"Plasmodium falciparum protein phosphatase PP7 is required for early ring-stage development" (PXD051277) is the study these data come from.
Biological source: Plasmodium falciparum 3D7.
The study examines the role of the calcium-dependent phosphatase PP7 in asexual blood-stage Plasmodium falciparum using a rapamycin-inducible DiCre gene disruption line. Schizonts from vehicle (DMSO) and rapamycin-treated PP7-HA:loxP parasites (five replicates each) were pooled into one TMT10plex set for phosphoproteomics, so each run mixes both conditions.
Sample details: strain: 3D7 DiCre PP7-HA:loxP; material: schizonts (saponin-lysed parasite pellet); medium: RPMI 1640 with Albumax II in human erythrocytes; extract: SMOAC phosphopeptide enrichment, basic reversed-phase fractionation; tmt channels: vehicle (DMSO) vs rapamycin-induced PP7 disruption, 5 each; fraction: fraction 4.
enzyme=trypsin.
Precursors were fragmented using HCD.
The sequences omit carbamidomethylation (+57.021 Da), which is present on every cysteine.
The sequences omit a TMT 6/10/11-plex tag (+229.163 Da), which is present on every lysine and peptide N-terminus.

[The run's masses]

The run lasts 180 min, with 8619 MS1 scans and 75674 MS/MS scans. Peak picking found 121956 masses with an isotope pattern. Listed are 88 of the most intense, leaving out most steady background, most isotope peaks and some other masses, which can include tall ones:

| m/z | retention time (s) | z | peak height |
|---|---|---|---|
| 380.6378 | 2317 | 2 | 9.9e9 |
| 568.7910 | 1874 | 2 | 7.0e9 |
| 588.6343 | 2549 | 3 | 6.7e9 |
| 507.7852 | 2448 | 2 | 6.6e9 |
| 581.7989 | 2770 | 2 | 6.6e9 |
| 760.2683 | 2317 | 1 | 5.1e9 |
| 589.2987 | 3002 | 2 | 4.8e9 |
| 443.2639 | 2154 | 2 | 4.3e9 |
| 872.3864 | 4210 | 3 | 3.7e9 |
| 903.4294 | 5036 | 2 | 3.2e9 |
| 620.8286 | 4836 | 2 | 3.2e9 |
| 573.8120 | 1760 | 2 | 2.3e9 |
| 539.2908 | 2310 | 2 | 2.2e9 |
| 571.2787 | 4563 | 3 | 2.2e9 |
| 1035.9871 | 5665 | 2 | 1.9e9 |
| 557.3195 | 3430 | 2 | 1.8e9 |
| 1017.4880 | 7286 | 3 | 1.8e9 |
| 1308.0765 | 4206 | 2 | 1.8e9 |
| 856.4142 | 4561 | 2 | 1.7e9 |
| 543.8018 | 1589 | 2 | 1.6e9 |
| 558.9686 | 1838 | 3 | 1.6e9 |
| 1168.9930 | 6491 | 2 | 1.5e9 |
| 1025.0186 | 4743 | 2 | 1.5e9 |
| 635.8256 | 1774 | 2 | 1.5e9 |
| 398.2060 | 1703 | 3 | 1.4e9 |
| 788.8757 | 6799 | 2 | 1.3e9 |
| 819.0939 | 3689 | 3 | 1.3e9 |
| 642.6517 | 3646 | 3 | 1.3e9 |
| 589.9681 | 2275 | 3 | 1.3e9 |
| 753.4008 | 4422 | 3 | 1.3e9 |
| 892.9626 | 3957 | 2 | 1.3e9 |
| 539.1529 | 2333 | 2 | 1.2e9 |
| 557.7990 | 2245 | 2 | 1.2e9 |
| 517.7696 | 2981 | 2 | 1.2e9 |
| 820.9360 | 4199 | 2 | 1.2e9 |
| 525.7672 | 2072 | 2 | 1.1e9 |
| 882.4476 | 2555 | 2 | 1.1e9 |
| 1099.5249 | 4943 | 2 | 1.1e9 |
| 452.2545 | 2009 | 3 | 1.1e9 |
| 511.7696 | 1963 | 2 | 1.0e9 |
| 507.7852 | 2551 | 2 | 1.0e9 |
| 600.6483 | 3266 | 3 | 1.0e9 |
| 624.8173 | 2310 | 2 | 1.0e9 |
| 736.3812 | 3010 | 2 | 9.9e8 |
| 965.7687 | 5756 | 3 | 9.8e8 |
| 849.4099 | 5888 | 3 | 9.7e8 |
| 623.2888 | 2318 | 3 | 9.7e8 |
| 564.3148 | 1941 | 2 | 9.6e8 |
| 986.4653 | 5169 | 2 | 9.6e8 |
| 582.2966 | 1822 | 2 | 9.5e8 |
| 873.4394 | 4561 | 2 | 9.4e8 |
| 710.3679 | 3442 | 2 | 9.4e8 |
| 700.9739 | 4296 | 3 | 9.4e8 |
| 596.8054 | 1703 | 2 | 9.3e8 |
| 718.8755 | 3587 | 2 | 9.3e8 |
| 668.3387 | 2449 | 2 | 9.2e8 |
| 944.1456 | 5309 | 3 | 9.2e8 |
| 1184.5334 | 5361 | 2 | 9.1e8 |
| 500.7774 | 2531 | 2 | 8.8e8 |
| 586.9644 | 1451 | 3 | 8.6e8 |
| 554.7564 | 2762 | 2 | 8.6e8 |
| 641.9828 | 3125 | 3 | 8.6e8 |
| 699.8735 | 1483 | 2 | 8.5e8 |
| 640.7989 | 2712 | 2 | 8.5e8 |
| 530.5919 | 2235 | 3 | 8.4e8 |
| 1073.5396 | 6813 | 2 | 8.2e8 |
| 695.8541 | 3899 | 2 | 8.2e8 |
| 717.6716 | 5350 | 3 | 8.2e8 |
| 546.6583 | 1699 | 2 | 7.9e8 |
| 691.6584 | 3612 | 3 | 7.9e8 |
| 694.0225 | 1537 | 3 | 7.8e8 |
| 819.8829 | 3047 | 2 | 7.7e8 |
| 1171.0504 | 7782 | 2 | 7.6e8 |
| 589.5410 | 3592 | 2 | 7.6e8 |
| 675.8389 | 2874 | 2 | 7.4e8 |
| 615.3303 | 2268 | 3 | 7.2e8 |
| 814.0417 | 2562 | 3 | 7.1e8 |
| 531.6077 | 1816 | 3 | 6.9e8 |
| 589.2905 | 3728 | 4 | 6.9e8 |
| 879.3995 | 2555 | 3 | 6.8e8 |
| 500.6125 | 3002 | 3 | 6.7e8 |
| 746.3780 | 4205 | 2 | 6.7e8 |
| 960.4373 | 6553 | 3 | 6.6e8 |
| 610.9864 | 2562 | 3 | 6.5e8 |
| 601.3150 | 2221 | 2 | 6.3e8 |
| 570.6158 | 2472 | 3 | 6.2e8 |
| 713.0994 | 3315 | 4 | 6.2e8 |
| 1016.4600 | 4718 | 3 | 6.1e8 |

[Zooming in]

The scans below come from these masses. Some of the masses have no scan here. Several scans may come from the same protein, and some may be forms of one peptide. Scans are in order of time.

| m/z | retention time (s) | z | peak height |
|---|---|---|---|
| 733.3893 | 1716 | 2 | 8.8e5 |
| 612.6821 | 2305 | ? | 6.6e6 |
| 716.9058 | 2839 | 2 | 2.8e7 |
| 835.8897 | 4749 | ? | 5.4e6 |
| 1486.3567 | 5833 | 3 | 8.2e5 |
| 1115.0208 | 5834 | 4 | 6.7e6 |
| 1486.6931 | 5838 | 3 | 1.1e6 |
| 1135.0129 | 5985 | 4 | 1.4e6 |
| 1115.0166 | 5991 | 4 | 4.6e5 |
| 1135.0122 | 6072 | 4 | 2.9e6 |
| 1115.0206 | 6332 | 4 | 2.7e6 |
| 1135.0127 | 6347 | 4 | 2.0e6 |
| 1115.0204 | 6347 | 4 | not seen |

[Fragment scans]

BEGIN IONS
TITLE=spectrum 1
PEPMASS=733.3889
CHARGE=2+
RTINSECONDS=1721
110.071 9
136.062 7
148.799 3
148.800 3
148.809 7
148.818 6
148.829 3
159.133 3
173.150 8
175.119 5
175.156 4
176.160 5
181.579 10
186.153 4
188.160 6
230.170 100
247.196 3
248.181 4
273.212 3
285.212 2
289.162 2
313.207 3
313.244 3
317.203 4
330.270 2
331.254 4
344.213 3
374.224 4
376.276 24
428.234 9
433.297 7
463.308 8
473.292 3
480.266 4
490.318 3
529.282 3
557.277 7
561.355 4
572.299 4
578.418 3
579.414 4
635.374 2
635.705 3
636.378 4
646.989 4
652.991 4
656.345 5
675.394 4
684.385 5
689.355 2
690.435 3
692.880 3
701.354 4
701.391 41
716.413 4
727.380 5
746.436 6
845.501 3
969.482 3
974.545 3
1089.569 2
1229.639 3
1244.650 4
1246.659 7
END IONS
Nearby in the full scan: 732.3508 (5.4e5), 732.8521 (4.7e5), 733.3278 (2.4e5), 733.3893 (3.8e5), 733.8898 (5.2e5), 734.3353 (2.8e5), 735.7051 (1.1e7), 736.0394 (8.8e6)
Top hit: M(ox)DEVANQGK
Certainty: 0.90
Protein: Phosphoglycerate mutase (PF3D7_1120100, Q8IIG6)
Identified fragments: 230.17: cleaved tag, 376.28: y1, 428.23: b2-CH4SO, 433.30: y2, 557.28: b3-CH4SO, 561.36: y3, 656.35: b4-CH4SO, 675.39: y4, 701.39: p-CH4SO++, 727.38: b5-CH4SO, 746.44: y5, 845.50: y6, 969.48: b7-CH4SO, 974.55: y7, 1089.57: y8

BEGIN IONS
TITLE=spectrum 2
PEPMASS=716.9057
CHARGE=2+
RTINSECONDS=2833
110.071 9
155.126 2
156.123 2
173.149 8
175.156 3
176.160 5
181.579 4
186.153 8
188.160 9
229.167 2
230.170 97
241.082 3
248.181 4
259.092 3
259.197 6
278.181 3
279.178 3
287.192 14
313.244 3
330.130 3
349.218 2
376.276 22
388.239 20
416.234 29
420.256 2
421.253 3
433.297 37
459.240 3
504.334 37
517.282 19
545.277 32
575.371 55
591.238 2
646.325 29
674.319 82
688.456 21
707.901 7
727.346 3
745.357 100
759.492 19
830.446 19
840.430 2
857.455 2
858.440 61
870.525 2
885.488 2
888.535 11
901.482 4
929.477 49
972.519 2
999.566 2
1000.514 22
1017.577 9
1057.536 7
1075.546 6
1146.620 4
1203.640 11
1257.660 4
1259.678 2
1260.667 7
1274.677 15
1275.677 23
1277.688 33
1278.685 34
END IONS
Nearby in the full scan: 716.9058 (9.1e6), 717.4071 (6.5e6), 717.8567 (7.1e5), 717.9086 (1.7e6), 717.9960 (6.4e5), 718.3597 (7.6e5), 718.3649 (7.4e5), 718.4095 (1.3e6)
Top hit: GEEEAIAAGK
Certainty: 0.99
Protein: Phosphoglycerate mutase (PF3D7_1120100, Q8IIG6)
Identified fragments: 230.17: cleaved tag, 241.08: int(EE-H2O), 259.09: int(EE), 259.20: a1, 287.19: b1, 330.13: int(EEA), 376.28: y1, 388.24: a2, 416.23: b2, 433.30: y2, 504.33: y3, 517.28: a3, 545.28: b3, 575.37: y4, 646.33: a4, 674.32: b4, 688.46: y5, 707.90: p-H2O++, 727.35: b5-H2O, 745.36: b5, 759.49: y6, 830.45: a6, 840.43: b6-H2O, 858.44: b6, 870.53: y7-H2O, 888.54: y7, 901.48: a7, 929.48: b7, 972.52: a8, 999.57: y8-H2O, 1000.51: b8, 1017.58: y8, 1057.54: b9, 1146.62: y9

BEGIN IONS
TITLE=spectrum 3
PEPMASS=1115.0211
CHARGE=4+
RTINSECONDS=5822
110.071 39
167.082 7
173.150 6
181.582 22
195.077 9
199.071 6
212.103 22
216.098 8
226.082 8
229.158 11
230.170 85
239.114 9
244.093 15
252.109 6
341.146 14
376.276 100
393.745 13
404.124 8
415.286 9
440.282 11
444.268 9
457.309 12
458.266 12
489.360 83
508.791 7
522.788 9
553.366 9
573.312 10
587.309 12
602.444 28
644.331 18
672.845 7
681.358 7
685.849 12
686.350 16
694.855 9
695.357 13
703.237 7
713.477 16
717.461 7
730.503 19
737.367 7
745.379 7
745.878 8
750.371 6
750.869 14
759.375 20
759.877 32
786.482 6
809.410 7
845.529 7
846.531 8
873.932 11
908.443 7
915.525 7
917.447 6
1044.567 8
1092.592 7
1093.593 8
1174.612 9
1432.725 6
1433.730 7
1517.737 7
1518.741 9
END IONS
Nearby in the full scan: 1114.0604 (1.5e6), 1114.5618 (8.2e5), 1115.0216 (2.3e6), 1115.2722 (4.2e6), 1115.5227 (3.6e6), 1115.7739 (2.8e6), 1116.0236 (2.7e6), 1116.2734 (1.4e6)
Top hit: ARIFS(ph)EEENTEVESAENNHTNSLNPNESCDQIIK
Certainty: 0.99
Protein: Falstatin (ICP, Q8I333)
Identified fragments: 110.07: Imm-H, 212.10: int(NP), 216.10: int(NT), 226.08: int(EN-H2O), 229.16: b2++, 230.17: cleaved tag, 239.11: int(HT), 244.09: int(EN), 252.11: int(NH), 341.15: int(PNE), 376.28: y1, 393.75: b5-H3PO4++, 404.12: int(CDQ), 440.28: b2-NH3, 457.31: b2, 458.27: b6-H3PO4++, 489.36: y2, 522.79: b7-H3PO4++, 553.37: b3-NH3, 587.31: b8-H3PO4++, 602.44: y3, 644.33: b9-H3PO4++, 694.86: b10-H3PO4++, 695.36: b10-H3PO4++ iso1, 703.24: int(PNESCD), 713.48: y4-NH3, 717.46: b4, 730.50: y4, 759.38: b11-H3PO4++, 759.88: b11-H3PO4++ iso1, 786.48: b5-H3PO4, 845.53: y5, 846.53: y5 iso1, 915.53: b6-H3PO4, 1044.57: b7-H3PO4, 1092.59: y7, 1093.59: y7 iso1, 1432.73: y10, 1433.73: y10 iso1, 1517.74: b11-H3PO4, 1518.74: b11-H3PO4 iso1

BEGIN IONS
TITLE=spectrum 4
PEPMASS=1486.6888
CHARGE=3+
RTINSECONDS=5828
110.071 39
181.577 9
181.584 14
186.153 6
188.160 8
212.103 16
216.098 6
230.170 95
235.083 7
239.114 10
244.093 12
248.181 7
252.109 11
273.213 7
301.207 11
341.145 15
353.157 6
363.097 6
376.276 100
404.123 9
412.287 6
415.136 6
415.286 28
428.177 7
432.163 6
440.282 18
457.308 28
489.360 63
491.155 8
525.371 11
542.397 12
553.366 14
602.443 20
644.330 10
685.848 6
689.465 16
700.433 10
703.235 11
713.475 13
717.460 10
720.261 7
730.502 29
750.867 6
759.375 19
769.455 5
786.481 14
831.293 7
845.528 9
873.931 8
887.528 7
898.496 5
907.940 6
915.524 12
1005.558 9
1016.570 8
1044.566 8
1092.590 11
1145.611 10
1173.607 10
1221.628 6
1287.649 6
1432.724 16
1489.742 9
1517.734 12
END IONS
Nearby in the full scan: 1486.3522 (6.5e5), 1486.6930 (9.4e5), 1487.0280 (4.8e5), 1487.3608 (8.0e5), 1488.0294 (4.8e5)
Top hit: ARIFS(ph)EEENTEVESAENNHTNSLNPNESCDQIIK at M+1
Certainty: 0.99
Protein: Falstatin (ICP, Q8I333)
Identified fragments: 110.07: Imm-H, 212.10: int(NP), 216.10: int(NT), 230.17: cleaved tag, 239.11: int(HT), 244.09: int(EN), 252.11: int(NH), 273.21: a1, 301.21: b1, 341.15: int(PNE), 353.16: int(NHT), 363.10: int(SCD), 376.28: y1, 404.12: int(CDQ), 428.18: int(PNES), 440.28: b2-NH3, 457.31: b2, 489.36: y2, 491.16: int(NESC), 542.40: a3, 553.37: b3-NH3, 602.44: y3, 644.33: b9-H3PO4++, 689.47: a4, 700.43: b4-NH3, 703.24: int(PNESCD), 713.48: y4-NH3, 717.46: b4, 730.50: y4, 759.38: b11-H3PO4++, 786.48: b5-H3PO4, 845.53: y5, 915.52: b6-H3PO4, 1005.56: y6, 1044.57: b7-H3PO4, 1092.59: y7, 1173.61: b8-H3PO4, 1221.63: y8, 1287.65: b9-H3PO4, 1432.72: y10, 1517.73: b11-H3PO4

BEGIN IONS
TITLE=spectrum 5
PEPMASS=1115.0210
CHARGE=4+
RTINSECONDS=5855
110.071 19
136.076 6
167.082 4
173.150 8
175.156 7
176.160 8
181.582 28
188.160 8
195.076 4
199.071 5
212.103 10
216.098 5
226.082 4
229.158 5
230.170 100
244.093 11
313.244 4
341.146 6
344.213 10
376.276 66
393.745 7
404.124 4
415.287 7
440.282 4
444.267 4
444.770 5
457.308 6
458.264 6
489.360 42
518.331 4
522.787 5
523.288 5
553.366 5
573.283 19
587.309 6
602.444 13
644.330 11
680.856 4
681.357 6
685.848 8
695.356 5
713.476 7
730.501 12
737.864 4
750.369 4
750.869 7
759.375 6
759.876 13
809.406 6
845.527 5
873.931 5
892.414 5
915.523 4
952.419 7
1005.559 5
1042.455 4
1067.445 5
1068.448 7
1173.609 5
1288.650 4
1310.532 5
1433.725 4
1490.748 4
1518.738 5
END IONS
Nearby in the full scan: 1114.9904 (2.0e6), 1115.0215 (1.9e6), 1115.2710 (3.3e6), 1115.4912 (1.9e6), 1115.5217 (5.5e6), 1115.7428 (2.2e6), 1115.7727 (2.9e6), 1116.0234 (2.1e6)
The same precursor as scan 3. Recurring here: that scan's b2, b2++, y1, y2, y3, y4 and y5.
Top hit: ARIFS(ph)EEENTEVESAENNHTNSLNPNESCDQIIK
Certainty: 0.90
Protein: Falstatin (ICP, Q8I333)
Identified fragments: 110.07: Imm-H, 229.16: b2++, 230.17: cleaved tag, 341.15: int(PNE), 376.28: y1, 393.75: b5-H3PO4++, 404.12: int(CDQ), 440.28: b2-NH3, 457.31: b2, 458.26: b6-H3PO4++, 489.36: y2, 522.79: b7-H3PO4++, 523.29: b7-H3PO4++ iso1, 553.37: b3-NH3, 587.31: b8-H3PO4++, 602.44: y3, 644.33: b9-H3PO4++, 713.48: y4-NH3, 730.50: y4, 759.38: b11-H3PO4++, 845.53: y5, 915.52: b6-H3PO4, 1005.56: y6, 1173.61: b8-H3PO4

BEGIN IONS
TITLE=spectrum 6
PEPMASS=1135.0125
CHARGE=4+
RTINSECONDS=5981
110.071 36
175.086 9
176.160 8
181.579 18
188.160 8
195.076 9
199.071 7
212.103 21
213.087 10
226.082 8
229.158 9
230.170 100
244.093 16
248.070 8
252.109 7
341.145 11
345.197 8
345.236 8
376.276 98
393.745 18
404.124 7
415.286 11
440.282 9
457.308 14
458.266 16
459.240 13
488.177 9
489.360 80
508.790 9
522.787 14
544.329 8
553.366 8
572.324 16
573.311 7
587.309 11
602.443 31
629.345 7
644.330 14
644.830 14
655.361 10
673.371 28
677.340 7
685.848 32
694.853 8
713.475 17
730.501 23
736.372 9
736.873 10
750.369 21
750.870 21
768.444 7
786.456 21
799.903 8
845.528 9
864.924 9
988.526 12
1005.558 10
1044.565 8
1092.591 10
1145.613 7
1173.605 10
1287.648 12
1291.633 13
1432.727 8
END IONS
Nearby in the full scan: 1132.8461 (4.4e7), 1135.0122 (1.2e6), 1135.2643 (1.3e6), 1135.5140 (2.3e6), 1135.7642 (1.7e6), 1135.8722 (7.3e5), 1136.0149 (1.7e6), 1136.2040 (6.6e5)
Top hit: ARIFS(ph)EEENTEVES(ph)AENNHTNSLNPNESCDQIIK
Certainty: 0.40
Competing matches: ARIFS(ph)EEENTEVESAENNHTNS(ph)LNPNESCDQIIK 0.30; ARIFS(ph)EEENTEVESAENNHT(ph)NSLNPNESCDQIIK 0.20
The doubt is over which residue is modified.
Protein: Falstatin (ICP, Q8I333)
Identified fragments (best match): 110.07: Imm-H, 212.10: int(NP), 226.08: int(EN-H2O), 229.16: b2++, 230.17: cleaved tag, 244.09: int(EN), 248.07: int(SC), 252.11: int(NH), 341.15: int(PNE), 376.28: y1, 393.75: b5-H3PO4++, 404.12: int(CDQ), 440.28: b2-NH3, 457.31: b2, 458.27: b6-H3PO4++, 489.36: y2, 522.79: b7-H3PO4++, 553.37: b3-NH3, 587.31: b8-H3PO4++, 602.44: y3, 644.33: b9-H3PO4++, 644.83: b9-H3PO4++ iso1, 694.85: b10-H3PO4++, 713.48: y4-NH3, 730.50: y4, 845.53: y5, 988.53: y6-NH3, 1005.56: y6, 1044.57: b7-H3PO4, 1092.59: y7, 1173.61: b8-H3PO4, 1287.65: b9-H3PO4, 1432.73: y10

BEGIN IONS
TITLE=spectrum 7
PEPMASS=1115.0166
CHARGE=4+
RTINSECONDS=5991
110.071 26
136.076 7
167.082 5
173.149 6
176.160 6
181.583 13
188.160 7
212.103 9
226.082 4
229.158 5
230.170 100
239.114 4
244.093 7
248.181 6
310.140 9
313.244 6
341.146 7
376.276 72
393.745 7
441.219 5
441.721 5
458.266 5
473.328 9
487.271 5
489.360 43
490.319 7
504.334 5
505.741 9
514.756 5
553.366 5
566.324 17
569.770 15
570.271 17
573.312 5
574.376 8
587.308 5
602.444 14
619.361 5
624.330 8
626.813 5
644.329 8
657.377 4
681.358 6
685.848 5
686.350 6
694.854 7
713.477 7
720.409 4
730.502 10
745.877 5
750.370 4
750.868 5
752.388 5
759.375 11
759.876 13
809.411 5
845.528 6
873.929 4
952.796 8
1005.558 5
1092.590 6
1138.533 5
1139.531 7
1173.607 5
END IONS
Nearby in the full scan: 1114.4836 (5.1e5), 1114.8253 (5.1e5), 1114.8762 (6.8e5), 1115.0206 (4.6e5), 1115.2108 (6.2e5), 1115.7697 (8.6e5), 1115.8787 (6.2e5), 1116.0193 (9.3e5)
The same precursor as scan 5, but 2 min later. The peaks in common include scan 5's b2++, y1, y2, y3, y4, y5 and y6.
Top hit: ARIFS(ph)EEENTEVESAENNHTNSLNPNESCDQIIK
Certainty: 0.90
Protein: Falstatin (ICP, Q8I333)
Identified fragments: 110.07: Imm-H, 229.16: b2++, 230.17: cleaved tag, 341.15: int(PNE), 376.28: y1, 393.75: b5-H3PO4++, 458.27: b6-H3PO4++, 489.36: y2, 553.37: b3-NH3, 587.31: b8-H3PO4++, 602.44: y3, 644.33: b9-H3PO4++, 694.85: b10-H3PO4++, 713.48: y4-NH3, 730.50: y4, 759.38: b11-H3PO4++, 759.88: b11-H3PO4++ iso1, 845.53: y5, 1005.56: y6, 1092.59: y7, 1173.61: b8-H3PO4

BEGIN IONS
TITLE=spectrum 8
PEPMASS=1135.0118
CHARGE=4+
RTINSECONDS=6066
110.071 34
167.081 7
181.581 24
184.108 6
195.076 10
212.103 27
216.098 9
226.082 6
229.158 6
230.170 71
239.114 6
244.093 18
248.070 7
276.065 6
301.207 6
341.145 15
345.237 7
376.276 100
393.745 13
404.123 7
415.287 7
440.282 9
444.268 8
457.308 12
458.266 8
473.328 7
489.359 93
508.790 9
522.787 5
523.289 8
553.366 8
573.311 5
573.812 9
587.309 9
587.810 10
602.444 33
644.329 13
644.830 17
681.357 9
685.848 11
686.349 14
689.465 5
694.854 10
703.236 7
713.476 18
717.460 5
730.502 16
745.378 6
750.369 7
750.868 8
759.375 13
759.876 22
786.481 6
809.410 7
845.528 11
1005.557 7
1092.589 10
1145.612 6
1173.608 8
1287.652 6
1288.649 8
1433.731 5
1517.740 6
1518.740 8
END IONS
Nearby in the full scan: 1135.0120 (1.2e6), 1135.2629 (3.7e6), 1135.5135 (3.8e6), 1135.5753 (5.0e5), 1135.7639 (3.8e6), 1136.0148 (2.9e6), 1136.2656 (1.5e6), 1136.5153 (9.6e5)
Top hit: ARIFS(ph)EEENTEVES(ph)AENNHTNSLNPNESCDQIIK
Certainty: 0.40
Competing matches: ARIFS(ph)EEENTEVESAENNHTNS(ph)LNPNESCDQIIK 0.30; ARIFS(ph)EEENTEVESAENNHT(ph)NSLNPNESCDQIIK 0.25
The doubt is over which residue is modified.
Protein: Falstatin (ICP, Q8I333)
Identified fragments (best match): 110.07: Imm-H, 184.11: int(NP-CO), 212.10: int(NP), 216.10: int(NT), 226.08: int(EN-H2O), 229.16: b2++, 230.17: cleaved tag, 239.11: int(HT), 244.09: int(EN), 248.07: int(SC), 276.07: int(CD), 301.21: b1, 341.15: int(PNE), 376.28: y1, 393.75: b5-H3PO4++, 404.12: int(CDQ), 440.28: b2-NH3, 457.31: b2, 458.27: b6-H3PO4++, 489.36: y2, 522.79: b7-H3PO4++, 553.37: b3-NH3, 587.31: b8-H3PO4++, 587.81: b8-H3PO4++ iso1, 602.44: y3, 644.33: b9-H3PO4++, 644.83: b9-H3PO4++ iso1, 689.47: a4, 694.85: b10-H3PO4++, 703.24: int(PNESCD), 713.48: y4-NH3, 717.46: b4, 730.50: y4, 759.38: b11-H3PO4++, 759.88: b11-H3PO4++ iso1, 786.48: b5-H3PO4, 845.53: y5, 1005.56: y6, 1092.59: y7, 1173.61: b8-H3PO4, 1287.65: b9-H3PO4, 1288.65: b9-H3PO4 iso1, 1517.74: b11-H3PO4, 1518.74: b11-H3PO4 iso1

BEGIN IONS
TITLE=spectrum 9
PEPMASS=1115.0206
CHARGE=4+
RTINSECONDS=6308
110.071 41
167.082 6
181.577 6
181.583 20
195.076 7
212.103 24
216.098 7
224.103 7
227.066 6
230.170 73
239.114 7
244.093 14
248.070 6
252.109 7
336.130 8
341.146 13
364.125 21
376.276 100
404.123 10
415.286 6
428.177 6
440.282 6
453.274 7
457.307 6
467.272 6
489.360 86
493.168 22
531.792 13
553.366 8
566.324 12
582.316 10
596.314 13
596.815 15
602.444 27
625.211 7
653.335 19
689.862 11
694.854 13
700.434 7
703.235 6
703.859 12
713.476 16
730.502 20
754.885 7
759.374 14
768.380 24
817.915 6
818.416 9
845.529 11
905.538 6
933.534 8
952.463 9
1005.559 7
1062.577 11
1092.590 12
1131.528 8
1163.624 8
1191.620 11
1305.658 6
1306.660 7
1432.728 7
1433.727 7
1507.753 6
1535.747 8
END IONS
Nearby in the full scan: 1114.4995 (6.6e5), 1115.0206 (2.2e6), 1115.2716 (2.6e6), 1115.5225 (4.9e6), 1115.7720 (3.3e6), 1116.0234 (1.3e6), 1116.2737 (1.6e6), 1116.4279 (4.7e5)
The same precursor as scan 5, but 8 min later. A modification may sit on another residue here, which would move the fragments between the two sites. The peaks in common include that scan's b2, y1, y2, y3, y4, y5 and y6.
Top hit: ARIFSEEENTEVES(ph)AENNHTNSLNPNESCDQIIK
Certainty: 0.70
Competing matches: ARIFSEEENTEVESAENNHTNS(ph)LNPNESCDQIIK 0.15; ARIFSEEENTEVESAENNHT(ph)NSLNPNESCDQIIK 0.10
The doubt is over which residue is modified.
Protein: Falstatin (ICP, Q8I333)
Identified fragments (best match): 110.07: Imm-H, 212.10: int(NP), 216.10: int(NT), 230.17: cleaved tag, 239.11: int(HT), 244.09: int(EN), 248.07: int(SC), 252.11: int(NH), 341.15: int(PNE), 376.28: y1, 404.12: int(CDQ), 428.18: int(PNES), 440.28: b2-NH3, 457.31: b2, 467.27: b6++, 489.36: y2, 531.79: b7++, 553.37: b3-NH3, 596.31: b8++, 596.82: b8++ iso1, 602.44: y3, 653.34: b9++, 694.85: b10-H2O++, 700.43: b4-NH3, 703.24: int(PNESCD), 703.86: b10++, 713.48: y4-NH3, 730.50: y4, 759.37: b11-H2O++, 768.38: b11++, 817.92: b12++, 818.42: b12++ iso1, 845.53: y5, 905.54: a6, 933.53: b6, 952.46: b15-H3PO4++, 1005.56: y6, 1062.58: b7, 1092.59: y7, 1163.62: a8, 1191.62: b8, 1305.66: b9, 1306.66: b9 iso1, 1432.73: y10, 1433.73: y10 iso1, 1507.75: a11, 1535.75: b11

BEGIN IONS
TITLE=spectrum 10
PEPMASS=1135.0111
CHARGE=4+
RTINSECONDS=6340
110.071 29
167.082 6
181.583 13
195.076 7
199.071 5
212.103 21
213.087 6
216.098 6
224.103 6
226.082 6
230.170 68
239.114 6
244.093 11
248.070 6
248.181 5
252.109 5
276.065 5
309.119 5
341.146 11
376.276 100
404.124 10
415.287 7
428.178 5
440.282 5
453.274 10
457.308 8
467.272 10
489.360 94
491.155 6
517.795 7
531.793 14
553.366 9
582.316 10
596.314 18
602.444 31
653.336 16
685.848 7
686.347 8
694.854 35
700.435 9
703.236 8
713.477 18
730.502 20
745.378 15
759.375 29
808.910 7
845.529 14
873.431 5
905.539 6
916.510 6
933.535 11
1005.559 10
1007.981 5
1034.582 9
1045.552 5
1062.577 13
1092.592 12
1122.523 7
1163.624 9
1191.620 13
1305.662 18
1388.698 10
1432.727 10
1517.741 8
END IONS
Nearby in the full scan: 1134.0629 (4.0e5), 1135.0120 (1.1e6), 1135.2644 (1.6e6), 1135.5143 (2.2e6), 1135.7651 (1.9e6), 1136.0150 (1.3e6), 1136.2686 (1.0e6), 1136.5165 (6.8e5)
Top hit: ARIFSEEENT(ph)EVESAENNHTNS(ph)LNPNESCDQIIK
Certainty: 0.40
Competing matches: ARIFSEEENT(ph)EVES(ph)AENNHTNSLNPNESCDQIIK 0.30; ARIFSEEENT(ph)EVESAENNHT(ph)NSLNPNESCDQIIK 0.30
The doubt is over which residue is modified.
Protein: Falstatin (ICP, Q8I333)
Identified fragments (best match): 110.07: Imm-H, 212.10: int(NP), 216.10: int(TN), 226.08: int(EN-H2O), 230.17: cleaved tag, 239.11: int(HT), 244.09: int(EN), 248.07: int(SC), 252.11: int(NH), 276.07: int(CD), 341.15: int(PNE), 376.28: y1, 404.12: int(CDQ), 428.18: int(PNES), 440.28: b2-NH3, 457.31: b2, 467.27: b6++, 489.36: y2, 491.16: int(NESC), 531.79: b7++, 553.37: b3-NH3, 596.31: b8++, 602.44: y3, 653.34: b9++, 694.85: b10-H3PO4++, 700.44: b4-NH3, 703.24: int(PNESCD), 713.48: y4-NH3, 730.50: y4, 759.38: b11-H3PO4++, 808.91: b12-H3PO4++, 845.53: y5, 873.43: b13-H3PO4++, 905.54: a6, 916.51: b6-NH3, 933.54: b6, 1005.56: y6, 1034.58: a7, 1045.55: b7-NH3, 1062.58: b7, 1092.59: y7, 1163.62: a8, 1191.62: b8, 1305.66: b9, 1388.70: b10-H3PO4, 1432.73: y10, 1517.74: b11-H3PO4

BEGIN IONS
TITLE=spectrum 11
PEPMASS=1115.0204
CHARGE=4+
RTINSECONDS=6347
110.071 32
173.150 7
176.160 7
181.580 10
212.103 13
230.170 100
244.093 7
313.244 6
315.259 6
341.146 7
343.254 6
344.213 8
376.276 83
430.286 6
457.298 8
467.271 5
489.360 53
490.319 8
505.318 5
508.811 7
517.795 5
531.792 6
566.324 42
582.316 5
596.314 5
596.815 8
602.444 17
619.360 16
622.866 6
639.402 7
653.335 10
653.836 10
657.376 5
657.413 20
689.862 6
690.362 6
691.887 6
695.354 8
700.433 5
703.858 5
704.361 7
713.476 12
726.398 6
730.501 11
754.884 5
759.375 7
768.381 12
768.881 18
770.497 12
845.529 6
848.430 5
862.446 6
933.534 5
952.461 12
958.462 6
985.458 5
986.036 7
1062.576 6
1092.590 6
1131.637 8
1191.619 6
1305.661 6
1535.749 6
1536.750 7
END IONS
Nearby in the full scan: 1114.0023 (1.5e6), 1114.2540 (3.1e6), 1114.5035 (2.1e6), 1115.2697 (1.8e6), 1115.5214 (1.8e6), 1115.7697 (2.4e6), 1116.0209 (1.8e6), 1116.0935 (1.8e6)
The same precursor as scan 5, but 8 min later. A modification may sit on another residue here, which would move the fragments between the two sites. The peaks in common include that scan's y1, y2, y3, y4 and y5.
Top hit: ARIFSEEENTEVES(ph)AENNHTNSLNPNESCDQIIK
Certainty: 0.60
Competing matches: ARIFSEEENTEVESAENNHTNS(ph)LNPNESCDQIIK 0.15; ARIFSEEENTEVESAENNHT(ph)NSLNPNESCDQIIK 0.10
The doubt is over which residue is modified.
Protein: Falstatin (ICP, Q8I333)
Identified fragments (best match): 110.07: Imm-H, 212.10: int(NP), 230.17: cleaved tag, 244.09: int(EN), 341.15: int(PNE), 376.28: y1, 467.27: b6++, 489.36: y2, 531.79: b7++, 596.31: b8++, 602.44: y3, 653.34: b9++, 653.84: b9++ iso1, 700.43: b4-NH3, 703.86: b10++, 704.36: b10++ iso1, 713.48: y4-NH3, 730.50: y4, 759.38: b11-H2O++, 768.38: b11++, 768.88: b11++ iso1, 845.53: y5, 933.53: b6, 952.46: b15-H3PO4++, 1062.58: b7, 1092.59: y7, 1191.62: b8, 1305.66: b9, 1535.75: b11, 1536.75: b11 iso1

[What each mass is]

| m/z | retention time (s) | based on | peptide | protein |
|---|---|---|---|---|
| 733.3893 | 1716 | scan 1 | M(ox)DEVANQGK | Phosphoglycerate mutase (Q8IIG6) |
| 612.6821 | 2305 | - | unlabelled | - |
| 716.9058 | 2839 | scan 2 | GEEEAIAAGK | Phosphoglycerate mutase (Q8IIG6) |
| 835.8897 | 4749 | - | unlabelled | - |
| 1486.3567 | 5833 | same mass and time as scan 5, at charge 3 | ARIFS(ph)EEENTEVESAENNHTNSLNPNESCDQIIK | ICP |
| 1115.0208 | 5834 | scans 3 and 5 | ARIFS(ph)EEENTEVESAENNHTNSLNPNESCDQIIK | ICP |
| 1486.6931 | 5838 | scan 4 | ARIFS(ph)EEENTEVESAENNHTNSLNPNESCDQIIK at M+1 | ICP |
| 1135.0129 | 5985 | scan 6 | ARIFS(ph)EEENTEVES(ph)AENNHTNSLNPNESCDQIIK (site uncertain) | ICP |
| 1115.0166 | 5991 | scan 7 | ARIFS(ph)EEENTEVESAENNHTNSLNPNESCDQIIK | ICP |
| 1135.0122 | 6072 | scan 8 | ARIFS(ph)EEENTEVES(ph)AENNHTNSLNPNESCDQIIK (site uncertain) | ICP |
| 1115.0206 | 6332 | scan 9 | ARIFSEEENTEVES(ph)AENNHTNSLNPNESCDQIIK (site uncertain) | ICP |
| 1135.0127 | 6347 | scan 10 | ARIFSEEENT(ph)EVESAENNHTNS(ph)LNPNESCDQIIK (site uncertain) | ICP |
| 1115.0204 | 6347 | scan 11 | ARIFSEEENTEVES(ph)AENNHTNSLNPNESCDQIIK (site uncertain) | ICP |

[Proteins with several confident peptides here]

- Scans 1 and 2: 2 peptides of Phosphoglycerate mutase (PF3D7_1120100, Q8IIG6). These scans cover residues 34-43 and 240-248 of its 250 residues.